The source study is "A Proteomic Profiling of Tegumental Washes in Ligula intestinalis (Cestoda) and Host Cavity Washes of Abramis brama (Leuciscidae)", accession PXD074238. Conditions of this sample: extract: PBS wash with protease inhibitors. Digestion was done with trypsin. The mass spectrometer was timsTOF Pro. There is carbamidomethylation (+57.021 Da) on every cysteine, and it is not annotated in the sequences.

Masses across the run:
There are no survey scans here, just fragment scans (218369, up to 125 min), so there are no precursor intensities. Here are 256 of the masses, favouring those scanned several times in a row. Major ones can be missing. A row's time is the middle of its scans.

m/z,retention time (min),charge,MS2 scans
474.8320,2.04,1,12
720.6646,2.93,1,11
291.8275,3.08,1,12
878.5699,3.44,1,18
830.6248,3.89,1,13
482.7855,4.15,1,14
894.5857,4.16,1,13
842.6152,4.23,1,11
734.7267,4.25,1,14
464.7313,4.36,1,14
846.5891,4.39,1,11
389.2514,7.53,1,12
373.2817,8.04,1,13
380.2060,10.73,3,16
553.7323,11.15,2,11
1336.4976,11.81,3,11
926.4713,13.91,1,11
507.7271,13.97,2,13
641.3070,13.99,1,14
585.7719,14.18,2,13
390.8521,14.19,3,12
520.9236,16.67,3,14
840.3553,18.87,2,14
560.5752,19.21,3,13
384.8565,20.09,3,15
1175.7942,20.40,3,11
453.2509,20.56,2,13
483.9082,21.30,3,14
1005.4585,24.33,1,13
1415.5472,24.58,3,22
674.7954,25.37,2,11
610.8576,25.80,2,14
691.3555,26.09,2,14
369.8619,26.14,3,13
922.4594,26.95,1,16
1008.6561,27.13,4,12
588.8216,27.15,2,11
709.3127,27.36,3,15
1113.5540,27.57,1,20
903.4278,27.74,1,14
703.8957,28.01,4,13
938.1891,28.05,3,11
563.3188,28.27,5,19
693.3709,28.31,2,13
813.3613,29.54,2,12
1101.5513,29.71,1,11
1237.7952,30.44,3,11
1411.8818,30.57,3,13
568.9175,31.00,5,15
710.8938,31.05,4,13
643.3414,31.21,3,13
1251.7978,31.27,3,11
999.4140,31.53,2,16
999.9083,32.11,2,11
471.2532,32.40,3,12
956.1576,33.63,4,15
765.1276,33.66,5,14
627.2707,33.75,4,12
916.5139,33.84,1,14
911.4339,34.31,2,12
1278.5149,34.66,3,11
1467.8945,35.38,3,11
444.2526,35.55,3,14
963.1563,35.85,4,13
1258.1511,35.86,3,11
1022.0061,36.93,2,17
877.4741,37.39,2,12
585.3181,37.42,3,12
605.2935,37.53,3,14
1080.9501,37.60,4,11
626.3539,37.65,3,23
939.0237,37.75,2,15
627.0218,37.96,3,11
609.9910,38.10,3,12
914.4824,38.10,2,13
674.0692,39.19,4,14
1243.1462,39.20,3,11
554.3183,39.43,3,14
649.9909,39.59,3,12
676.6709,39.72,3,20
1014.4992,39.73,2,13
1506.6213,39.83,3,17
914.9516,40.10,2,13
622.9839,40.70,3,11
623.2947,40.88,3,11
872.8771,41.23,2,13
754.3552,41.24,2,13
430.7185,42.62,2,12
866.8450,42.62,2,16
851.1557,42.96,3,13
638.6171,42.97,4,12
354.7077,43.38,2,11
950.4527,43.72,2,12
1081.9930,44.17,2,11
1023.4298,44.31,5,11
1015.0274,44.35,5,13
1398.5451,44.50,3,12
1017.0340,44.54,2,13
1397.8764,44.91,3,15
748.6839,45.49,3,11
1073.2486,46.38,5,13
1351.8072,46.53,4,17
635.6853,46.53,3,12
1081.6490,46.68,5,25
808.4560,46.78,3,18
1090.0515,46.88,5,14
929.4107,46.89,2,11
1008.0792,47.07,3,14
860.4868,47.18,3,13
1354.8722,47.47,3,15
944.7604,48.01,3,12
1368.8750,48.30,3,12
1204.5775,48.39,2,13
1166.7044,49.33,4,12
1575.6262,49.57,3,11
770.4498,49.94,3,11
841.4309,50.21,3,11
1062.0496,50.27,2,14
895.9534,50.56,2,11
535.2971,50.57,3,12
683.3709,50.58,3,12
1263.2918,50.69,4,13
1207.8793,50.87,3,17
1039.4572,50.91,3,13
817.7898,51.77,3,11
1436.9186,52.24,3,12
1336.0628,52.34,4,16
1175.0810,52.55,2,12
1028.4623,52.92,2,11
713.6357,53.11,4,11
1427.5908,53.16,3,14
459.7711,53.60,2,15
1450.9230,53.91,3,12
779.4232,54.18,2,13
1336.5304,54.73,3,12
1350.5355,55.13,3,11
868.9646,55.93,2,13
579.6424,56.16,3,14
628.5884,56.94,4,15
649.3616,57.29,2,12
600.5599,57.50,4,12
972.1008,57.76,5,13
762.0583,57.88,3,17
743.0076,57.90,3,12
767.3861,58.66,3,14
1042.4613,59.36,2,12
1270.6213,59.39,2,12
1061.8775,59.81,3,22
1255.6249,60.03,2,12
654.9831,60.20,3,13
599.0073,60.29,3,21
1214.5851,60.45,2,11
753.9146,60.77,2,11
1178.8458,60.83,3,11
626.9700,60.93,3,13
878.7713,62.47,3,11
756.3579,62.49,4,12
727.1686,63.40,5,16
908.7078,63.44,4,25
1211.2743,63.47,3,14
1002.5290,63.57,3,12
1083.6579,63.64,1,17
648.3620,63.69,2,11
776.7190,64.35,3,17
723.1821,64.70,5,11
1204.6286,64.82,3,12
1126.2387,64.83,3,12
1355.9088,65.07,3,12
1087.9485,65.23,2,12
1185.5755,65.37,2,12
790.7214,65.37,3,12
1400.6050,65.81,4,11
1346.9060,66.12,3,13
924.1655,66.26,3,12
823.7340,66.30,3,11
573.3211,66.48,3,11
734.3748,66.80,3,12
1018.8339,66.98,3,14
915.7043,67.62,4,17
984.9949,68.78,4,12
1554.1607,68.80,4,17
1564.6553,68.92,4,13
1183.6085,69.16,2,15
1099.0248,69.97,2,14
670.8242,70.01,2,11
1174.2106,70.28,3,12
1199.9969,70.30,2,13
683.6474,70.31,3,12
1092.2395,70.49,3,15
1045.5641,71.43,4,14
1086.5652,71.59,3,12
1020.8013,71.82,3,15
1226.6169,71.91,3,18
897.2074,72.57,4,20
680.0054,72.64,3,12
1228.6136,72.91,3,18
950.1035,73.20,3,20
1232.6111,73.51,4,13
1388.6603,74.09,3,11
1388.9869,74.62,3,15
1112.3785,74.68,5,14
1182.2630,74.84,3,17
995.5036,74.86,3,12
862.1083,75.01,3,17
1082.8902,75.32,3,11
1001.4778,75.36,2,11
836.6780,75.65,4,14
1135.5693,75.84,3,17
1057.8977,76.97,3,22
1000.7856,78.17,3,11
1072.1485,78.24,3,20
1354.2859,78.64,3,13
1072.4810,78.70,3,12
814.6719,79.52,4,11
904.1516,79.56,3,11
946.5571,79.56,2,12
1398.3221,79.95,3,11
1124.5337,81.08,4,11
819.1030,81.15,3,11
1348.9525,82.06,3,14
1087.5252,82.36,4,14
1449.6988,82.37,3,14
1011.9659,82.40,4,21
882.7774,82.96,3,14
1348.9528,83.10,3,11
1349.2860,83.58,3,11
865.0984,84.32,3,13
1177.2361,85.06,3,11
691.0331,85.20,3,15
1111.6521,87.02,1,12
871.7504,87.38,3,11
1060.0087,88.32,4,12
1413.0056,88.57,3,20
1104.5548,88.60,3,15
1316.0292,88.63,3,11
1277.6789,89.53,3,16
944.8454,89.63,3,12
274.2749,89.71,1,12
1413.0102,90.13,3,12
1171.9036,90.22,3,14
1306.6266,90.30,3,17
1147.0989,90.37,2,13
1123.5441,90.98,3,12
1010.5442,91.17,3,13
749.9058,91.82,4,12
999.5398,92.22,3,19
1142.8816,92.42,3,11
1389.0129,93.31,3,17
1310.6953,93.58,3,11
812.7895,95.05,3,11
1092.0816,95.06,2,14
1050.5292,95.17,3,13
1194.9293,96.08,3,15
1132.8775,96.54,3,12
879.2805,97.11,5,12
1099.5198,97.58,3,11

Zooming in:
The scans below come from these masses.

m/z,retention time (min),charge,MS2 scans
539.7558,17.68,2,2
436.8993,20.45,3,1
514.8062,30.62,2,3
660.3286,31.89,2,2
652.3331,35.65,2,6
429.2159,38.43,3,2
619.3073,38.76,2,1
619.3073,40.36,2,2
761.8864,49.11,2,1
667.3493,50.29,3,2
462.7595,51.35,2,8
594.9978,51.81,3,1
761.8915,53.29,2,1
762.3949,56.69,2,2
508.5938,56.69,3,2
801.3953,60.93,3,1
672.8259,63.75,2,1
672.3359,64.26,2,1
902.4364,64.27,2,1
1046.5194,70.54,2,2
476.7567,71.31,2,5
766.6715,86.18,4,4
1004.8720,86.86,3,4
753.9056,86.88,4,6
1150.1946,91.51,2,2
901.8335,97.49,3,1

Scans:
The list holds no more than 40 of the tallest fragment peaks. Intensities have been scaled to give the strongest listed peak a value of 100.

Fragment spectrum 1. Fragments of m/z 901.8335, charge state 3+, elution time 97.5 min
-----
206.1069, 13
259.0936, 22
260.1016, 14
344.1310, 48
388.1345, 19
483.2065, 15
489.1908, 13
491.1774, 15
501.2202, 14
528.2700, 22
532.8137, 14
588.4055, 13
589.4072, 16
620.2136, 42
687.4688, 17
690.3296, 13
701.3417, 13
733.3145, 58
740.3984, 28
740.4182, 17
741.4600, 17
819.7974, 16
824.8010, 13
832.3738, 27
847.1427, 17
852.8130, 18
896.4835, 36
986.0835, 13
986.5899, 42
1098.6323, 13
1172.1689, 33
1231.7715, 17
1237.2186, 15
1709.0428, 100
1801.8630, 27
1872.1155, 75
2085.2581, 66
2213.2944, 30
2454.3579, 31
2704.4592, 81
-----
ID: MSE[Methyl]EELVYNIHLAVNFLVSLLKK [long shot, 35%]
Marked peaks: 1709.0428 is y15, 1872.1155 is y16, 733.3145 is b6, 344.1310 is b3-H2O, 620.2136 is b5, 2213.2944 is y19, 832.3738 is b7, 259.0936 is internal-EE, 1231.7715 is y11, 687.4688 is y6, 741.4600 is y13 2+, 491.1774 is b4, 1098.6323 is y19-NH3 2+, 588.4055 is y5, 986.0835 is y17 2+

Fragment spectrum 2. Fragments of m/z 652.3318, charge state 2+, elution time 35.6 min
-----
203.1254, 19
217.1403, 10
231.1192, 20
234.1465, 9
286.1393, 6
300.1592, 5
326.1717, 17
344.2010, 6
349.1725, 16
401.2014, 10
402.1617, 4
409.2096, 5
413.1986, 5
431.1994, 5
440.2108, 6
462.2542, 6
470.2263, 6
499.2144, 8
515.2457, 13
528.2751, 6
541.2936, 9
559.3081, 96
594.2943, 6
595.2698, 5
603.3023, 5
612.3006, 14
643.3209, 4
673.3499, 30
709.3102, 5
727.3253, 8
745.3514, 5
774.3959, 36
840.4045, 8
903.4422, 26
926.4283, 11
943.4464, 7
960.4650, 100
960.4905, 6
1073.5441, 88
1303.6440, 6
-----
ID: VMLGETNPIDSK [near certain, 99%]
Marked peaks: 960.4650 is y9, 559.3081 is y5, 1073.5441 is y10, 774.3959 is y7, 673.3499 is y6, 903.4422 is y8, 231.1192 is b2, 326.1717 is internal-PID, 349.1725 is y3, 401.2014 is internal-LGET, 541.2936 is y5-H2O, 234.1465 is y2, 943.4464 is y9-NH3, 594.2943 is y11-NH3 2+, 528.2751 is y10-H2O 2+, 344.2010 is b3, 440.2108 is internal-NPID, 462.2542 is y4, 431.1994 is internal-MLGE, 745.3514 is b7, 402.1617 is internal-GETN, 643.3209 is precursor-H2O 2+

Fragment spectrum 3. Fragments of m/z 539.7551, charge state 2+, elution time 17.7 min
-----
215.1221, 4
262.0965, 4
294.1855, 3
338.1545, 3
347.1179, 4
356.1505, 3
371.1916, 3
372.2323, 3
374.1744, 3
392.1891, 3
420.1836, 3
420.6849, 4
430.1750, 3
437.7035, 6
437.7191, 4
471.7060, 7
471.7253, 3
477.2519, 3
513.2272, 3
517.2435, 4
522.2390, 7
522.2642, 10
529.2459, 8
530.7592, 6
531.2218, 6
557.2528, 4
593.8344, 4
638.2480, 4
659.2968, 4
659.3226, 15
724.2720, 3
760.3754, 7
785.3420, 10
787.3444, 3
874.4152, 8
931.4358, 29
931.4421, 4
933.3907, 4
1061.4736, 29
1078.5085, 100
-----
ID: FGNTHNNFK [near certain, 99%]
Marked peaks: 1078.5085 is precursor, 931.4358 is y8, 659.3226 is y5, 522.2642 is y4, 785.3420 is b7, 874.4152 is y7, 760.3754 is y6, 530.7592 is precursor-H2O 2+, 557.2528 is b5, 437.7191 is y7 2+, 294.1855 is y2, 420.1836 is b4

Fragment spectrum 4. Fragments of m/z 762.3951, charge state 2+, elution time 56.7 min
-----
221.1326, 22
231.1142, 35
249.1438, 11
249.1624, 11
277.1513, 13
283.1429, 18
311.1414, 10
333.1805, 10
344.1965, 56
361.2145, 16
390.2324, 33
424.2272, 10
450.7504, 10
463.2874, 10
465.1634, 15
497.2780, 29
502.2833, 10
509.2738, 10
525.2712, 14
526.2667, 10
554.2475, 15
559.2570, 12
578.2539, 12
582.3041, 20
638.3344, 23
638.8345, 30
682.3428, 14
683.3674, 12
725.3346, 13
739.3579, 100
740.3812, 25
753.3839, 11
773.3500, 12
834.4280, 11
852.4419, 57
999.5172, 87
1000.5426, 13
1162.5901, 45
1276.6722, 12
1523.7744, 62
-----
ID: FTLYFLGYEDKK [near certain, 99%]
Marked peaks: 739.3579 is y6, 999.5172 is y8, 1523.7744 is precursor, 852.4419 is y7, 344.1965 is b3-H2O, 1162.5901 is y9, 231.1142 is b2-H2O, 390.2324 is y3, 638.8345 is y10 2+ isotope, 497.2780 is a4, 638.3344 is y10 2+, 221.1326 is a2, 283.1429 is internal-YF-CO, 465.1634 is internal-GYED, 525.2712 is b4, 682.3428 is y5, 834.4280 is y7-H2O, 753.3839 is precursor-H2O 2+, 311.1414 is internal-YF

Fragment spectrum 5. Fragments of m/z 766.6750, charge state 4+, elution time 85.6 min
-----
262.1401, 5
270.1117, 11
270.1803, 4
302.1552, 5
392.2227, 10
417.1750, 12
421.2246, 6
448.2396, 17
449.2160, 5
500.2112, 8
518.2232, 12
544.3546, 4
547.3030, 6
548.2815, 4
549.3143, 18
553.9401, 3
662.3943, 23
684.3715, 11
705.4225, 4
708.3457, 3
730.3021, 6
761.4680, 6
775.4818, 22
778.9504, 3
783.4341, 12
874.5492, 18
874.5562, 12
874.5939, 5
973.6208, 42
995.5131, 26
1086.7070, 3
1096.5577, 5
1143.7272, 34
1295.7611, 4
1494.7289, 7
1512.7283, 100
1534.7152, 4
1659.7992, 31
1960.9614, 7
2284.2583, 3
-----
ID: [Acetyl]-MAAVAAASAELLIIGWYIFRVLLQVFR [toss-up, 45%] or TLWQWHKADVNIEGDIVPAKVLQVFR picked at isotope +1 [long shot, 10%]
Marked peaks, assuming the first: 662.3943 is y5, 775.4818 is y6, 874.5492 is y7, 549.3143 is y4

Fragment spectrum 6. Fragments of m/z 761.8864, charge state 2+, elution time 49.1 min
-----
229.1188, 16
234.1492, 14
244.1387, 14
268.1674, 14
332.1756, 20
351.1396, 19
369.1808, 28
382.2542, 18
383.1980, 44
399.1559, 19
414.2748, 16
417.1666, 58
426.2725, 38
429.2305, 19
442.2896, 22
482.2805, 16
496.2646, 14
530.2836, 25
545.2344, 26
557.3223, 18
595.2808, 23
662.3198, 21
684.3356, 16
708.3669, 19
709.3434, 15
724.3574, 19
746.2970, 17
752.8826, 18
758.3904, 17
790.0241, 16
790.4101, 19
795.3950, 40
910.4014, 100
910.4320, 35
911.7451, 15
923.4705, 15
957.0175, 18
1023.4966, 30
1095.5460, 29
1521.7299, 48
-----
ID: LSVEALS[Formyl]SLDGEFK [toss-up, 40%]
Marked peaks: 910.4014 is y8, 795.3950 is y7, 1023.4966 is y9, 595.2808 is y5, 708.3669 is y6, 429.2305 is b4, 752.8826 is precursor-H2O 2+

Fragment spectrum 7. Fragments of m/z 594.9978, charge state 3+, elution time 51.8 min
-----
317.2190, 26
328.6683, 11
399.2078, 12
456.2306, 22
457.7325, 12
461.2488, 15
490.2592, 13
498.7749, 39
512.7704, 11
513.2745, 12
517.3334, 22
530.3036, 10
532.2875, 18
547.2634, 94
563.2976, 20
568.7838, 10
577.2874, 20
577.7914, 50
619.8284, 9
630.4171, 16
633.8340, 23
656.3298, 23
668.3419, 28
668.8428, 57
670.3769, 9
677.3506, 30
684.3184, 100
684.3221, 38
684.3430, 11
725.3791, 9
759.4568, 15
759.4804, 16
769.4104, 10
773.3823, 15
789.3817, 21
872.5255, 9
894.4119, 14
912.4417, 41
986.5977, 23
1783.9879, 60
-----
ID: REFNHINLELSLLGK [near certain, 99%]
Marked peaks: 547.2634 is b4, 668.8428 is b11-NH3 2+, 684.3221 is b5, 677.3506 is b11 2+, 668.3419 is b11-H2O 2+, 317.2190 is y3, 633.8340 is b10 2+, 656.3298 is a5, 986.5977 is y9, 517.3334 is y5, 456.2306 is b7 2+, 577.2874 is b9 2+, 630.4171 is y6, 759.4568 is y7, 894.4119 is b7-NH3, 513.2745 is b8 2+ isotope, 399.2078 is b6 2+, 512.7704 is b8 2+, 568.7838 is b9-NH3 2+, 725.3791 is b12-NH3 2+

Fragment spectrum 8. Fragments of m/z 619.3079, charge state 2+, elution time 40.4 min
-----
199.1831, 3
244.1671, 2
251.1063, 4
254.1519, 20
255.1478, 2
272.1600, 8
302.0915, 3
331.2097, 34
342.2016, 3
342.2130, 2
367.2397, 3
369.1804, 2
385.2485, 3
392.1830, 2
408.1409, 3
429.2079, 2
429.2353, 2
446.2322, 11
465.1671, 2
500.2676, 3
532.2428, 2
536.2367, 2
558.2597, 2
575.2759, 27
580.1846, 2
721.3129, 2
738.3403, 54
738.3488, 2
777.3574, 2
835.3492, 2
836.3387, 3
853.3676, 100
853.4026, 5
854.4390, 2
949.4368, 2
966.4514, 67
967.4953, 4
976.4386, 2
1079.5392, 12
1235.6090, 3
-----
ID: ASILDYT[Formyl]DGVR [very likely, 90%]
Marked peaks: 853.3676 is y7, 966.4514 is y8, 738.3403 is y6, 331.2097 is y3, 575.2759 is y5, 254.1519 is b3-H2O, 1079.5392 is y9, 446.2322 is y4, 272.1600 is b3, 836.3387 is y7-NH3, 385.2485 is b4, 500.2676 is b5, 408.1409 is internal-DYT[Formyl], 367.2397 is b4-H2O, 342.2016 is internal-ILD, 429.2079 is y4-NH3, 429.2353 is internal-SILD, 392.1830 is internal-LDY, 721.3129 is y6-NH3, 949.4368 is y8-NH3, 244.1671 is a3, 835.3492 is y7-H2O, 558.2597 is y5-NH3

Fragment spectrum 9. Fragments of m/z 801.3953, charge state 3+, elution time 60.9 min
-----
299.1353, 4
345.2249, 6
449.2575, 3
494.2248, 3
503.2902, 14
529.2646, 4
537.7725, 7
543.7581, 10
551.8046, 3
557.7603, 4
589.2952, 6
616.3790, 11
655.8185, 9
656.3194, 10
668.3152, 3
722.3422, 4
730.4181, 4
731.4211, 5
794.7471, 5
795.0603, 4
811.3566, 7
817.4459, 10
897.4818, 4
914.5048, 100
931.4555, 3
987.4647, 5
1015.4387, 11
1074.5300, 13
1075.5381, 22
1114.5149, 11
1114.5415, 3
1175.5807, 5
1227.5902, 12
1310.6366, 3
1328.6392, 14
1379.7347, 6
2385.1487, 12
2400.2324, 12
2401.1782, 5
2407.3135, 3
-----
ID: MWNEHLGFVLTCPSNLGTGLR [near certain, 99%]
Marked peaks: 914.5048 is y9, 503.2902 is y5, 1328.6392 is b11, 1074.5300 is y10, 1227.5902 is b10, 1114.5149 is b9, 1015.4387 is b8, 616.3790 is y6, 656.3194 is b11-NH3 2+, 817.4459 is y8, 655.8185 is b11-H2O 2+, 537.7725 is y10 2+, 811.3566 is b6, 345.2249 is y3, 1175.5807 is y11, 557.7603 is b9 2+, 730.4181 is y7, 897.4818 is y9-NH3, 299.1353 is internal-PSN, 529.2646 is y10-NH3 2+, 1114.5415 is b20 2+, 1310.6366 is b11-H2O

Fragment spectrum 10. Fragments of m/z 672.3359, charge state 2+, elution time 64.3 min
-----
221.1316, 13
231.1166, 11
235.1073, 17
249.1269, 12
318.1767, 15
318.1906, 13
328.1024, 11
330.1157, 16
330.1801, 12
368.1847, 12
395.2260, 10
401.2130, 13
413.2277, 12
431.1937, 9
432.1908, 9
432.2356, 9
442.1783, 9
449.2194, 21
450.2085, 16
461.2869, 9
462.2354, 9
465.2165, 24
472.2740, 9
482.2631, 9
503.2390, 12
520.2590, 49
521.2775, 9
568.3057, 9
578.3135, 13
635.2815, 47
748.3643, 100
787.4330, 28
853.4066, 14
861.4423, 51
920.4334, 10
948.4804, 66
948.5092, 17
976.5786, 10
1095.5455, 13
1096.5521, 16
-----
ID: FTFSLLDAMNGK [near certain, 99%]
Marked peaks: 748.3643 is y7, 948.4804 is y9, 861.4423 is y8, 520.2590 is y5, 635.2815 is y6, 465.2165 is b4-H2O, 449.2194 is y4, 235.1073 is internal-FS, 1096.5521 is y10 isotope, 318.1767 is y3, 221.1316 is a2, 1095.5455 is y10, 249.1269 is b2, 231.1166 is b2-H2O, 431.1937 is internal-LDAM, 432.1908 is y4-NH3

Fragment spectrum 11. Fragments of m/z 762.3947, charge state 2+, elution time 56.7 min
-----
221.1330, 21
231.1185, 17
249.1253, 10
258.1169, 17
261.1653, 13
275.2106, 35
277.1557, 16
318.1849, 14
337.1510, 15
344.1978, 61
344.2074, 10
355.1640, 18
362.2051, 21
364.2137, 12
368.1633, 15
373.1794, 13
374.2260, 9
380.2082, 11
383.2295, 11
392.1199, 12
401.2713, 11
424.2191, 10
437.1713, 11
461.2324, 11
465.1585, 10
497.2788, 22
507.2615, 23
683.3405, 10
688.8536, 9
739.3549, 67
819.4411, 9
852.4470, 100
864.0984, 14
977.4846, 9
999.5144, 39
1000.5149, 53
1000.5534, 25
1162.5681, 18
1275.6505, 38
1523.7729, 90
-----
The same precursor as scan 4 and at about the same time. The peaks in common include scan 4's y6, y7, y8 and y9.
ID: FTLYFLGYEDKK [near certain, 99%]
Marked peaks: 852.4470 is y7, 1523.7729 is precursor, 739.3549 is y6, 344.1978 is b3-H2O, 999.5144 is y8, 1275.6505 is y10, 275.2106 is y2, 507.2615 is b4-H2O, 362.2051 is b3, 1162.5681 is y9, 424.2191 is internal-LYF, 249.1253 is b2, 465.1585 is internal-GYED, 688.8536 is y11 2+

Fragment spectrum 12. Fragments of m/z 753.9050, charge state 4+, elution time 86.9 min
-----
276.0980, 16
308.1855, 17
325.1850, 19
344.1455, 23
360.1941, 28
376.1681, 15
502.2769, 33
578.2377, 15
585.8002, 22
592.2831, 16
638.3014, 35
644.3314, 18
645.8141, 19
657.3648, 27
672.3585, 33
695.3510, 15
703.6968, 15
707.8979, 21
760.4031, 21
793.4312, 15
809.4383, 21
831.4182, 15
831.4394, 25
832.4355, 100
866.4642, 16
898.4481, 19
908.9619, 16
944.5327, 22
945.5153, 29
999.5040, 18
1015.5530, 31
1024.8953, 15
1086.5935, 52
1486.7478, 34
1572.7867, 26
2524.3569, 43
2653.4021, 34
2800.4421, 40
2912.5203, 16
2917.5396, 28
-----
ID: TIMGAVGEAVSKIDDLVGGLAALSELHAFK [toss-up, 60%]
Marked peaks: 1086.5935 is y10, 502.2769 is y4, 1015.5530 is y9, 657.3648 is y13 2+, 831.4394 is y7, 344.1455 is internal-IDD, 944.5327 is y8, 308.1855 is y5 2+

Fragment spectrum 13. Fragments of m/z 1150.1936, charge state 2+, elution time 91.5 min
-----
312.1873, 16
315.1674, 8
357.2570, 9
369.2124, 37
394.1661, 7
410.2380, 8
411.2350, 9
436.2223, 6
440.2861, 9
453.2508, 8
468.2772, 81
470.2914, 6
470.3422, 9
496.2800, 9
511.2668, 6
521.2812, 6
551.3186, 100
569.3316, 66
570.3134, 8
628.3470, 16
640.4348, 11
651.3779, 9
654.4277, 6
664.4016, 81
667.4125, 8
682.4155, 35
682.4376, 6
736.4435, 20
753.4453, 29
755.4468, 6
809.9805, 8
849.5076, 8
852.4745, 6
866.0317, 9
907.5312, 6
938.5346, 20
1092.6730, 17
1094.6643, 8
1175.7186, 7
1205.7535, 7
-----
ID: [Formyl]-LLGGVTIAQGGVLPNIQAVLLPK [very likely, 90%]
Marked peaks: 551.3186 is b6-H2O, 468.2772 is b5, 664.4016 is b7-H2O, 569.3316 is b6, 369.2124 is b4, 682.4155 is b7, 753.4453 is b8, 938.5346 is b10, 1092.6730 is y10, 312.1873 is b3, 640.4348 is y6, 470.3422 is y4, 866.0317 is y17 2+, 440.2861 is a5, 315.1674 is internal-GGVT, 1205.7535 is y11, 907.5312 is y18-H2O 2+

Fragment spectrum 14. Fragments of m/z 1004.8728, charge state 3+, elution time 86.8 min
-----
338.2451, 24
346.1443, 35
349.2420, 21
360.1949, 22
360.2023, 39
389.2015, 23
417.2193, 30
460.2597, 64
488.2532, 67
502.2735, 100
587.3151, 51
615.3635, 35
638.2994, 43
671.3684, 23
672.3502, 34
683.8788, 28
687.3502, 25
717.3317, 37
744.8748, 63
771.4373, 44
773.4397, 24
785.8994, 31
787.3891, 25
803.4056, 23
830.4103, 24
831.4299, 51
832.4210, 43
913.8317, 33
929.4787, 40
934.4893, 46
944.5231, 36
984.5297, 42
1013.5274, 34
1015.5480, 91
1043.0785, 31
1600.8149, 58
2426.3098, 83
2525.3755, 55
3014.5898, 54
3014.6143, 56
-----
ID: TIMGAVGEAVSKIDDLVGGLAALSELHAFK [very likely, 90%]
Marked peaks: 502.2735 is y4, 1015.5480 is y9, 1600.8149 is b16, 831.4299 is y7, 929.4787 is b10, 944.5231 is y8, 615.3635 is y5, 830.4103 is b9

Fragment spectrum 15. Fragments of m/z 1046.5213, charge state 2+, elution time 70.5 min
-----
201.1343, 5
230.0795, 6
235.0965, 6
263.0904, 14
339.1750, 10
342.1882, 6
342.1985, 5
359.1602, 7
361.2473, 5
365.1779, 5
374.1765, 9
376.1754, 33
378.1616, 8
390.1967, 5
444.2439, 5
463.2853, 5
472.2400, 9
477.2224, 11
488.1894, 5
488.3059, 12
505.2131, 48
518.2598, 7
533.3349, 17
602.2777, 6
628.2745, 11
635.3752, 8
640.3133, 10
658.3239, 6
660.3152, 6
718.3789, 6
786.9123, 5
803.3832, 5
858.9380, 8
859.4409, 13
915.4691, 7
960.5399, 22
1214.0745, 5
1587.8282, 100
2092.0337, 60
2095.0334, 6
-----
ID: MMLEPLSTNDPEVFDIIK [very likely, 90%]
Marked peaks: 1587.8282 is y14, 2092.0337 is precursor, 505.2131 is b4, 376.1754 is b3, 960.5399 is y8, 263.0904 is b2, 859.4409 is y15 2+ isotope, 488.3059 is y4, 477.2224 is a4, 374.1765 is internal-MLE, 858.9380 is y15 2+, 635.3752 is y5, 915.4691 is y16 2+, 602.2777 is b5, 235.0965 is a2

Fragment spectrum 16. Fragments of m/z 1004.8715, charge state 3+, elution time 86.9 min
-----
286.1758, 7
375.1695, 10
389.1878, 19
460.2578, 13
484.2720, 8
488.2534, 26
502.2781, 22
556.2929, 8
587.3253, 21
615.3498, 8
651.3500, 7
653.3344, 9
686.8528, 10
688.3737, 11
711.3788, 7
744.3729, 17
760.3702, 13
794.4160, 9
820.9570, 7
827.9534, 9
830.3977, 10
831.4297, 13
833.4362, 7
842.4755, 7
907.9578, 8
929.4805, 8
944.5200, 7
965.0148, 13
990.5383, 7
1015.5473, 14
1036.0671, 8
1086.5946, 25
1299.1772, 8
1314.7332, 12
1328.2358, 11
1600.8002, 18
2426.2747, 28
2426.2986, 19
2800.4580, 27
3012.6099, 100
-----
The same precursor as scan 14 and at about the same time. Recurring here: scan 14's b9, b10, b16, y4, y5, y7, y8 and y9.
ID: TIMGAVGEAVSKIDDLVGGLAALSELHAFK [very likely, 90%]
Marked peaks: 3012.6099 is precursor, 1086.5946 is y10, 502.2781 is y4, 1600.8002 is b16, 744.3729 is b15 2+, 1015.5473 is y9, 831.4297 is y7, 830.3977 is b9, 686.8528 is b14 2+, 929.4805 is b10, 615.3498 is y5, 944.5200 is y8, 820.9570 is y16 2+, 990.5383 is b21-H2O 2+

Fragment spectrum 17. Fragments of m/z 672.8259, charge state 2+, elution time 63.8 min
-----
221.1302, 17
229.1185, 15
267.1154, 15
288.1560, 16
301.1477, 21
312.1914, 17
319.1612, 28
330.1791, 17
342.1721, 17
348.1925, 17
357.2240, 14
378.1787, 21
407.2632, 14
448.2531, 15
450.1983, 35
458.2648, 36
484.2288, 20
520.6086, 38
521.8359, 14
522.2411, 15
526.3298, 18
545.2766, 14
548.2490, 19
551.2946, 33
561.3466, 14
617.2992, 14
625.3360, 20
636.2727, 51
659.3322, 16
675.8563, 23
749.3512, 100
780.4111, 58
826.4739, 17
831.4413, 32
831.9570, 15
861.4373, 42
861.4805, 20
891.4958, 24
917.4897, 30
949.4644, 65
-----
Against scan 10, this peptide measures about 0.98 Da heavier. Moved by the same mass: that scan's y3 to 319.1612, y4 to 450.1983, y6 to 636.2727, y7 to 749.3512, y9 to 949.4644.
ID: FTFSLLDAMN[Deamidated]GK [toss-up, 60%]
Marked peaks: 749.3512 is y7, 949.4644 is y9, 636.2727 is y6, 450.1983 is y4, 319.1612 is y3, 378.1787 is b3-H2O, 221.1302 is a2, 330.1791 is internal-FSL-H2O, 348.1925 is internal-FSL

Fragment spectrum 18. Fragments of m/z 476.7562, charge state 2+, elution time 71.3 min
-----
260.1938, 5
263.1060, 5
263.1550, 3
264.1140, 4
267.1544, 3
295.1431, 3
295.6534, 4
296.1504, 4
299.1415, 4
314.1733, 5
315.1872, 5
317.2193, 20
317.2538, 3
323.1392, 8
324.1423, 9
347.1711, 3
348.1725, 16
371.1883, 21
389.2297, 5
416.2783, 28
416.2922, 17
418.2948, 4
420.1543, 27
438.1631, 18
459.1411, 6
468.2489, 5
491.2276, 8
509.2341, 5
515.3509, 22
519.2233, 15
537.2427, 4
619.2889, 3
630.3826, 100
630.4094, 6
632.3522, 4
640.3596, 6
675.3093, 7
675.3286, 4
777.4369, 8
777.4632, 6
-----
ID: [Formyl]-FFDVVGLK [very likely, 85%]
Marked peaks: 630.3826 is y6, 420.1543 is b3-H2O, 515.3509 is y5, 317.2193 is y3, 438.1631 is b3, 416.2922 is y4, 519.2233 is b4-H2O, 323.1392 is b2, 675.3093 is b6-H2O, 777.4632 is y7, 468.2489 is precursor-NH3 2+, 314.1733 is internal-DVV, 389.2297 is y7 2+, 260.1938 is y2, 537.2427 is b4, 295.1431 is a2

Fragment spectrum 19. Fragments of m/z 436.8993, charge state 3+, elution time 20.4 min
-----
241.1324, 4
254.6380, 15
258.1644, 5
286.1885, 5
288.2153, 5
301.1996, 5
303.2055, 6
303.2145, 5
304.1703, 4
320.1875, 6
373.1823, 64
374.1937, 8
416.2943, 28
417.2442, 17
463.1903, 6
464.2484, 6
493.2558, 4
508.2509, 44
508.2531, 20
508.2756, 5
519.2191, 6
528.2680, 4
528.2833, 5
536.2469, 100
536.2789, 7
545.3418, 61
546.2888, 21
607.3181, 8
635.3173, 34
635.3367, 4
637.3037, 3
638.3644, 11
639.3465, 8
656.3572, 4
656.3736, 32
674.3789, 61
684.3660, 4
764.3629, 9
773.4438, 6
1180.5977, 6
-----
ID: TRDYVEE[Methyl]VRK [likely, 70%] or TRDYVEEVR[Methyl]K [long shot, 5%]
Marked peaks, assuming the first: 536.2469 is b4, 373.1823 is b3, 545.3418 is y4, 674.3789 is y5, 635.3173 is b5, 656.3736 is y5-H2O, 508.2531 is a4, 764.3629 is b6, 607.3181 is a5, 519.2191 is b4-NH3, 773.4438 is y6, 286.1885 is y2-NH3, 303.2145 is y2, 241.1324 is b2-NH3

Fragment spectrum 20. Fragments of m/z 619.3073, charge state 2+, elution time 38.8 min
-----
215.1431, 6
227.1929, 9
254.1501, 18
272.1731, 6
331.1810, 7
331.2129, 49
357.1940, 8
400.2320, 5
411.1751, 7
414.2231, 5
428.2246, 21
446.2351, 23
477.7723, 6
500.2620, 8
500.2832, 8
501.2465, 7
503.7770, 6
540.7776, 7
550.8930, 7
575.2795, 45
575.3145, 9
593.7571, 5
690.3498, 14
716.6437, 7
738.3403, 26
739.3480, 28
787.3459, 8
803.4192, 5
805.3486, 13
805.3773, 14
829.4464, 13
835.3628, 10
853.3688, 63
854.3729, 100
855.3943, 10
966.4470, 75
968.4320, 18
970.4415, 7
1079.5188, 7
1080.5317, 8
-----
The same precursor as scan 8, but 2 min earlier. The peaks in common include scan 8's b5, y3, y4, y5, y6, y7, y8 and y9.
ID: ASILDYT[Formyl]DGVR [very likely, 90%]
Marked peaks: 966.4470 is y8, 853.3688 is y7, 331.2129 is y3, 575.2795 is y5, 738.3403 is y6, 446.2351 is y4, 428.2246 is y4-H2O, 254.1501 is b3-H2O, 835.3628 is y7-H2O, 500.2620 is b5, 1080.5317 is y9 isotope, 1079.5188 is y9

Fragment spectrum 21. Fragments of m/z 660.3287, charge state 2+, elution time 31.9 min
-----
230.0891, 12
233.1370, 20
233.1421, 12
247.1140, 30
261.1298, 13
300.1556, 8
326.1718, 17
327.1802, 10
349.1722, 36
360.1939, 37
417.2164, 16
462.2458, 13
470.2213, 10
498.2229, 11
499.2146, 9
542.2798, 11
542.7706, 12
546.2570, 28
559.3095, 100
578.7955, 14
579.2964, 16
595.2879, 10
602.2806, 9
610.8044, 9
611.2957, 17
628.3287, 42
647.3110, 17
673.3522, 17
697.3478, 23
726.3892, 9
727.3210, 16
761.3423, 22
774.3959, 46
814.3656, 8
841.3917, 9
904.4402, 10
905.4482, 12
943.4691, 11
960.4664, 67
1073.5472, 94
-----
Against scan 2, the neutral mass is about 15.99 Da heavier. The peaks in common include that scan's y3, y5, y6, y7, y9 and y10. Moved by the same mass: scan 2's b2 to 247.1140, b3 to 360.1939, b7 to 761.3423.
ID: VM[Oxidation]LGETNPIDSK [near certain, 99%]
Marked peaks: 559.3095 is y5, 1073.5472 is y10, 960.4664 is y9, 774.3959 is y7, 628.3287 is precursor-CH4SO 2+, 360.1939 is b3, 349.1722 is y3, 247.1140 is b2, 546.2570 is b5, 697.3478 is b7-CH4SO, 761.3423 is b7, 326.1718 is internal-PID, 673.3522 is y6, 647.3110 is b6, 417.2164 is b4, 579.2964 is y11-CH4SO 2+ isotope, 578.7955 is y11-CH4SO 2+, 542.2798 is y5-NH3, 602.2806 is y11-NH3 2+, 610.8044 is y11 2+, 841.3917 is b8-NH3, 300.1556 is internal-LGE

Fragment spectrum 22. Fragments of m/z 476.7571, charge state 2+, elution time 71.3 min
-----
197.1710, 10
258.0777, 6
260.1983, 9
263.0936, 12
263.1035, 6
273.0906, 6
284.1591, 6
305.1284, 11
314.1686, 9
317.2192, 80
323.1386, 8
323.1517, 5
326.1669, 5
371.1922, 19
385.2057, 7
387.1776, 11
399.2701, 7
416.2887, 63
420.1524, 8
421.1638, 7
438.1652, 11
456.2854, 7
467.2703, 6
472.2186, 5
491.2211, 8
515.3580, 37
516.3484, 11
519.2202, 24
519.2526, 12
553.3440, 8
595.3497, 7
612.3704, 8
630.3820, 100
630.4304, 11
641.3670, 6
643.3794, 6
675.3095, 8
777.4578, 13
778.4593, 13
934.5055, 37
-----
Same precursor as scan 18 and at about the same time. Recurring here: scan 18's b2, b3, y2, y3, y4, y5, y6 and y7.
ID: [Formyl]-FFDVVGLK [likely, 80%]
Marked peaks: 630.3820 is y6, 317.2192 is y3, 416.2887 is y4, 515.3580 is y5, 519.2202 is b4-H2O, 371.1922 is internal-DVVG, 777.4578 is y7, 438.1652 is b3, 305.1284 is b2-H2O, 260.1983 is y2, 675.3095 is b6-H2O, 420.1524 is b3-H2O, 612.3704 is y6-H2O, 323.1386 is b2, 263.1035 is internal-FD

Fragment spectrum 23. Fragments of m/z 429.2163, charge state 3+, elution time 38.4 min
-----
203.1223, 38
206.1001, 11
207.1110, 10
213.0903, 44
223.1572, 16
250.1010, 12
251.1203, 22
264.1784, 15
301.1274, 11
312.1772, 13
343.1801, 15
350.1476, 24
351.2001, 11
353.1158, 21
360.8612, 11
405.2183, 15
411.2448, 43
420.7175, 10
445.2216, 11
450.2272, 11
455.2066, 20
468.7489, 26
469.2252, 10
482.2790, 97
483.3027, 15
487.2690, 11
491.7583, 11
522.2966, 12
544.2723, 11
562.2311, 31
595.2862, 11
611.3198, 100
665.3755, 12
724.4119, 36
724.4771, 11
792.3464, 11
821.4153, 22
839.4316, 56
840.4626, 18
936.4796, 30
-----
ID: FMAPDIEAVHR [near certain, 99%]
Marked peaks: 611.3198 is y5, 482.2790 is y4, 839.4316 is y7, 411.2448 is y3, 724.4119 is y6, 562.2311 is b5, 936.4796 is y8, 468.7489 is y8 2+, 350.1476 is b3, 251.1203 is a2, 821.4153 is y7-H2O, 312.1772 is y2

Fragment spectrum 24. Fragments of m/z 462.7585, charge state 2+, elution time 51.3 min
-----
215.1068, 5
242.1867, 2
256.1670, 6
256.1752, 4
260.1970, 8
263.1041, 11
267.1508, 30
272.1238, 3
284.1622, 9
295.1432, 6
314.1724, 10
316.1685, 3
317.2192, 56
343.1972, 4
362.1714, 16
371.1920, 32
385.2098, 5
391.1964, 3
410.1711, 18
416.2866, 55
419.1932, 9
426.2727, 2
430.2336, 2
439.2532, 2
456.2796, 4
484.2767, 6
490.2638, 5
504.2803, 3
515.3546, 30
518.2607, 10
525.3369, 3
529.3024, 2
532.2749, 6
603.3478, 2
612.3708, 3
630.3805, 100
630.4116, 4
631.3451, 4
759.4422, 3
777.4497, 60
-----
Against scan 18, the neutral mass is about 28.00 Da lighter. The peaks in common include that scan's y2, y3, y4, y5, y6 and y7. Shifted by that mass: scan 18's b2 to 295.1432, b3 to 410.1711.
ID: FFDVVGLK [near certain, 99%]
Marked peaks: 630.3805 is y6, 777.4497 is y7, 317.2192 is y3, 416.2866 is y4, 371.1920 is internal-DVVG, 267.1508 is a2, 515.3546 is y5, 410.1711 is b3, 362.1714 is internal-FDV, 263.1041 is internal-FD, 314.1724 is internal-DVV, 260.1970 is y2, 256.1670 is internal-VVG, 295.1432 is b2, 759.4422 is y7-H2O, 612.3708 is y6-H2O, 242.1867 is y2-H2O

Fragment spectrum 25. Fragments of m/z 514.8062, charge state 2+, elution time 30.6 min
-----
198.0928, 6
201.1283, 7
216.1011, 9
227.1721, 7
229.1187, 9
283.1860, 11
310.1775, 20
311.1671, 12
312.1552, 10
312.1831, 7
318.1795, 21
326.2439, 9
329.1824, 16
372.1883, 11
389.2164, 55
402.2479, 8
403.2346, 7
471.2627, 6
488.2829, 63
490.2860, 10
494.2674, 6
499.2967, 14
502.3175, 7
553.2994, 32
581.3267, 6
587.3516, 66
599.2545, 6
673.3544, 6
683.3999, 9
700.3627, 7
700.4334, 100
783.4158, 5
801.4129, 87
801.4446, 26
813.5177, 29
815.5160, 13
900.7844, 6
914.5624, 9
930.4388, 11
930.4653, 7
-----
ID: NTIIVVAGNK [near certain, 99%]
Marked peaks: 700.4334 is y7, 587.3516 is y6, 488.2829 is y5, 389.2164 is y4, 813.5177 is y8, 318.1795 is y3, 329.1824 is b3, 311.1671 is b3-H2O, 372.1883 is y4-NH3, 312.1552 is b3-NH3, 914.5624 is y9, 326.2439 is internal-IIV, 216.1011 is b2, 683.3999 is y7-NH3, 471.2627 is y5-NH3

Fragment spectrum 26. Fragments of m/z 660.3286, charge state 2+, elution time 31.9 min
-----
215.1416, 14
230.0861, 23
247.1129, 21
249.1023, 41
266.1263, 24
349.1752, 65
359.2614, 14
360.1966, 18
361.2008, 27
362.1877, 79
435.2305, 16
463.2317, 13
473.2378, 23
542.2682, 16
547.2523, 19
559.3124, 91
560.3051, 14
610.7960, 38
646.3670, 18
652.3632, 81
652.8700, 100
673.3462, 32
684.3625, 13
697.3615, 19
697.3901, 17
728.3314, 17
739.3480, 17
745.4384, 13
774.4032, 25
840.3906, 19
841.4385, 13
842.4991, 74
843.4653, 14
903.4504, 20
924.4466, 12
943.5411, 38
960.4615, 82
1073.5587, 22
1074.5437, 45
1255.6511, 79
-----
Same precursor as scan 21 and at about the same time. The peaks in common include that scan's b3, y3, y5, y6, y7, y9, y10 and y11 2+.
ID: VM[Oxidation]LGETNPIDSK [near certain, 99%]
Marked peaks: 559.3124 is y5, 960.4615 is y9, 349.1752 is y3, 610.7960 is y11 2+, 673.3462 is y6, 774.4032 is y7, 1073.5587 is y10, 247.1129 is b2, 903.4504 is y8, 840.3906 is b8-H2O, 360.1966 is b3

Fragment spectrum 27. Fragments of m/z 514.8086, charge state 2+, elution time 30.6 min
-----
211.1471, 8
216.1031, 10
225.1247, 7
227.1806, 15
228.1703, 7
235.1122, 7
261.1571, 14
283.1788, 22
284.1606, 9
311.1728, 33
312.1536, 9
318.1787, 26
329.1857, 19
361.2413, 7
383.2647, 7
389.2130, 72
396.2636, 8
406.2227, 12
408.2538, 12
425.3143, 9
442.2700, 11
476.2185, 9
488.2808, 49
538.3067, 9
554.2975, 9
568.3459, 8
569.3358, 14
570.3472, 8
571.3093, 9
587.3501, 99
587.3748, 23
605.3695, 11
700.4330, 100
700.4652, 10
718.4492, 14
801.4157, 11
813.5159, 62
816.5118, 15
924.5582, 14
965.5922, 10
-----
Same precursor as scan 25 and at about the same time. Recurring here: scan 25's b3, y3, y4, y5, y6, y7 and y8.
ID: NTIIVVAGNK [near certain, 99%]
Marked peaks: 700.4330 is y7, 587.3501 is y6, 389.2130 is y4, 813.5159 is y8, 488.2808 is y5, 311.1728 is b3-H2O, 318.1787 is y3, 329.1857 is b3, 261.1571 is y2, 442.2700 is b4, 425.3143 is internal-IIVV, 312.1536 is b3-NH3, 383.2647 is internal-IVVA

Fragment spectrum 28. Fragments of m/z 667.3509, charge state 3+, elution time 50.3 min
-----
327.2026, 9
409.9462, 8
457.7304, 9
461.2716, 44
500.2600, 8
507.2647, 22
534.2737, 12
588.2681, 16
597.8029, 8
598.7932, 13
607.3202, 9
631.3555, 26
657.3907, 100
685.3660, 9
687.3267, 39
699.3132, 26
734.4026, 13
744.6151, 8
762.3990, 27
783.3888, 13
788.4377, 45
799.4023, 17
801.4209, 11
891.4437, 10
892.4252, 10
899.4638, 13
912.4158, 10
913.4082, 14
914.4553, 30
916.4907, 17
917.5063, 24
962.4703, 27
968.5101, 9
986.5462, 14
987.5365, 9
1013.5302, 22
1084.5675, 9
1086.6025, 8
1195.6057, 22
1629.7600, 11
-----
ID: GKGDETVLNVAQMPVLSNK [very likely, 90%]
Marked peaks: 657.3907 is y6, 788.4377 is y7, 461.2716 is y4, 687.3267 is b7, 914.4553 is b9, 1013.5302 is b10, 1195.6057 is b12-NH3, 507.2647 is b10 2+, 916.4907 is y8, 588.2681 is b6, 783.3888 is b8-NH3, 899.4638 is y8-NH3, 534.2737 is b11-NH3 2+, 987.5365 is y9, 327.2026 is internal-VLN, 457.7304 is b9 2+, 1084.5675 is b11, 1086.6025 is y10, 597.8029 is b12-H2O 2+

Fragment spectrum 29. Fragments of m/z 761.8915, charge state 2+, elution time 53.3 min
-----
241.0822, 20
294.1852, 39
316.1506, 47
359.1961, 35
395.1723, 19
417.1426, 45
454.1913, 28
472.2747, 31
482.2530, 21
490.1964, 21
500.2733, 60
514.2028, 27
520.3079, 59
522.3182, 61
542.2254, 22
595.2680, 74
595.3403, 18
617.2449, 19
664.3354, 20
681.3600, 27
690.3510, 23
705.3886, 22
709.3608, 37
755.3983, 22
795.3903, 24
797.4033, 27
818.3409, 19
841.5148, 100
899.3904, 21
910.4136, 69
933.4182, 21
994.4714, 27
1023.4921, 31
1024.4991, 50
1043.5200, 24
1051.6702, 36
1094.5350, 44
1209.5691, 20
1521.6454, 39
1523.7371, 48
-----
ID: LSVEALS[Formyl]SLDGEFK [very likely, 85%]
Marked peaks: 595.2680 is y5, 910.4136 is y8, 500.2733 is b5, 316.1506 is internal-SVE, 1094.5350 is y10, 294.1852 is y2, 1023.4921 is y9, 472.2747 is a5, 797.4033 is b8-H2O, 1043.5200 is b10, 795.3903 is y7, 690.3510 is y6-H2O, 482.2530 is b5-H2O, 595.3403 is b6-H2O

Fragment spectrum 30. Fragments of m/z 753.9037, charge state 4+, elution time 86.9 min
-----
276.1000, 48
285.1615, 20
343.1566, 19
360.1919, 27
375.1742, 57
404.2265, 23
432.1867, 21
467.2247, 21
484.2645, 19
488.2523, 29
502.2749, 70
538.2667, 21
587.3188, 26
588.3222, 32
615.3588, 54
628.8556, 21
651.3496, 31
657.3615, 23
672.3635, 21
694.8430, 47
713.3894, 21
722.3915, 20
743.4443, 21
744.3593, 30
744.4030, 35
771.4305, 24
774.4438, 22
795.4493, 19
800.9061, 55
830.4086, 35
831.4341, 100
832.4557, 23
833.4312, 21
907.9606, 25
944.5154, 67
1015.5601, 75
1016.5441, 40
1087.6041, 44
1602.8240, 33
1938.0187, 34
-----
Same neutral mass as scan 16, at another charge and at about the same time. The peaks in common include that scan's b9, b15 2+, y4, y5, y7, y8 and y9.
ID: TIMGAVGEAVSKIDDLVGGLAALSELHAFK [very likely, 90%]
Marked peaks: 831.4341 is y7, 1015.5601 is y9, 502.2749 is y4, 944.5154 is y8, 800.9061 is b16 2+, 615.3588 is y5, 744.4030 is y6, 830.4086 is b9, 744.3593 is b15 2+, 657.3615 is y13 2+, 467.2247 is internal-SELH, 628.8556 is y12 2+, 484.2645 is y4-H2O

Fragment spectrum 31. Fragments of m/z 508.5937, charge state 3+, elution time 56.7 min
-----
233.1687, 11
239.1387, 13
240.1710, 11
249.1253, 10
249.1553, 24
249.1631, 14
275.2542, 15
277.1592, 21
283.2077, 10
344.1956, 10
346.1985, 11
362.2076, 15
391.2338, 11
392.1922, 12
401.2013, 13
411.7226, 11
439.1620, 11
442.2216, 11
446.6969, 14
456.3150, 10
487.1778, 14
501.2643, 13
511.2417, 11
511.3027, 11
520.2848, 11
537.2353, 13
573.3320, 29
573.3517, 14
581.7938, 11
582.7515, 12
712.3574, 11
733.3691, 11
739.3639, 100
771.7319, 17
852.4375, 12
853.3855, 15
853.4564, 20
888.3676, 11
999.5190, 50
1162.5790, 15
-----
The same neutral mass as scan 11, in a different charge state and at about the same time. Shared peaks include scan 11's b2, b3, y6, y8 and y9.
ID: FTLYFLGYEDKK [very likely, 90%]
Marked peaks: 739.3639 is y6, 999.5190 is y8, 362.2076 is b3, 1162.5790 is y9, 501.2643 is y4-H2O, 581.7938 is y9 2+, 249.1253 is b2, 344.1956 is b3-H2O

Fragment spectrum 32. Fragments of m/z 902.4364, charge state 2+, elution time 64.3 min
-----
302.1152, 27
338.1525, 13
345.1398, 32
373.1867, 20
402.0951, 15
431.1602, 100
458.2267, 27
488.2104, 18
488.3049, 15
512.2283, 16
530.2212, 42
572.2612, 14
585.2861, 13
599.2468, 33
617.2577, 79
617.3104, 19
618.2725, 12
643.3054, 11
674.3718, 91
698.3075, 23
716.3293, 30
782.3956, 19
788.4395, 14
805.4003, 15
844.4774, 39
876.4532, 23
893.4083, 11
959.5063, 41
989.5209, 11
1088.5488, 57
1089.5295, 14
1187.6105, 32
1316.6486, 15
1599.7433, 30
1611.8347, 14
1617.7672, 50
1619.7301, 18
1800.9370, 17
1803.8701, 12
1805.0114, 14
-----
ID: SVWDEVEDGIGEEVLK [near certain, 99%]
Marked peaks: 674.3718 is y6, 617.2577 is b5, 1088.5488 is y10, 1617.7672 is y14, 530.2212 is internal-VWDE, 959.5063 is y9, 844.4774 is y8, 599.2468 is b5-H2O, 1187.6105 is y11, 1599.7433 is y14-H2O, 716.3293 is b6, 302.1152 is internal-WD, 698.3075 is b6-H2O, 373.1867 is b3, 488.2104 is b4, 488.3049 is y4, 1316.6486 is y12, 1803.8701 is precursor

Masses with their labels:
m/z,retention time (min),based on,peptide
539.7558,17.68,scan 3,FGNTHNNFK
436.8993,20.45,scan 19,TRDYVEE[Methyl]VRK (uncertain)
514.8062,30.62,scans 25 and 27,NTIIVVAGNK
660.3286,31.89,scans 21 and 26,VM[Oxidation]LGETNPIDSK
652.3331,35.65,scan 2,VMLGETNPIDSK
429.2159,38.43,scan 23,FMAPDIEAVHR
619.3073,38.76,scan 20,ASILDYT[Formyl]DGVR
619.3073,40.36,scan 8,ASILDYT[Formyl]DGVR
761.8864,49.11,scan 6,LSVEALS[Formyl]SLDGEFK (only a guess)
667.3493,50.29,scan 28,GKGDETVLNVAQMPVLSNK
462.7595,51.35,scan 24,FFDVVGLK
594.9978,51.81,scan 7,REFNHINLELSLLGK
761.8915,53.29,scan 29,LSVEALS[Formyl]SLDGEFK
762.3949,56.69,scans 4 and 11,FTLYFLGYEDKK
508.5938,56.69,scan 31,FTLYFLGYEDKK
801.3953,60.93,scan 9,MWNEHLGFVLTCPSNLGTGLR
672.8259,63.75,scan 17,FTFSLLDAMN[Deamidated]GK (uncertain)
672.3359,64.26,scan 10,FTFSLLDAMNGK
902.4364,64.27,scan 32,SVWDEVEDGIGEEVLK
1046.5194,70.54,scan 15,MMLEPLSTNDPEVFDIIK
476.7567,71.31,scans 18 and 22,[Formyl]-FFDVVGLK
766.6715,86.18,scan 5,[Acetyl]-MAAVAAASAELLIIGWYIFRVLLQVFR (only a guess)
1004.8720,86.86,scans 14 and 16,TIMGAVGEAVSKIDDLVGGLAALSELHAFK
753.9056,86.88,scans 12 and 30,TIMGAVGEAVSKIDDLVGGLAALSELHAFK
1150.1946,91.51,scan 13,[Formyl]-LLGGVTIAQGGVLPNIQAVLLPK
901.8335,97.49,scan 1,MSE[Methyl]EELVYNIHLAVNFLVSLLKK (only a guess)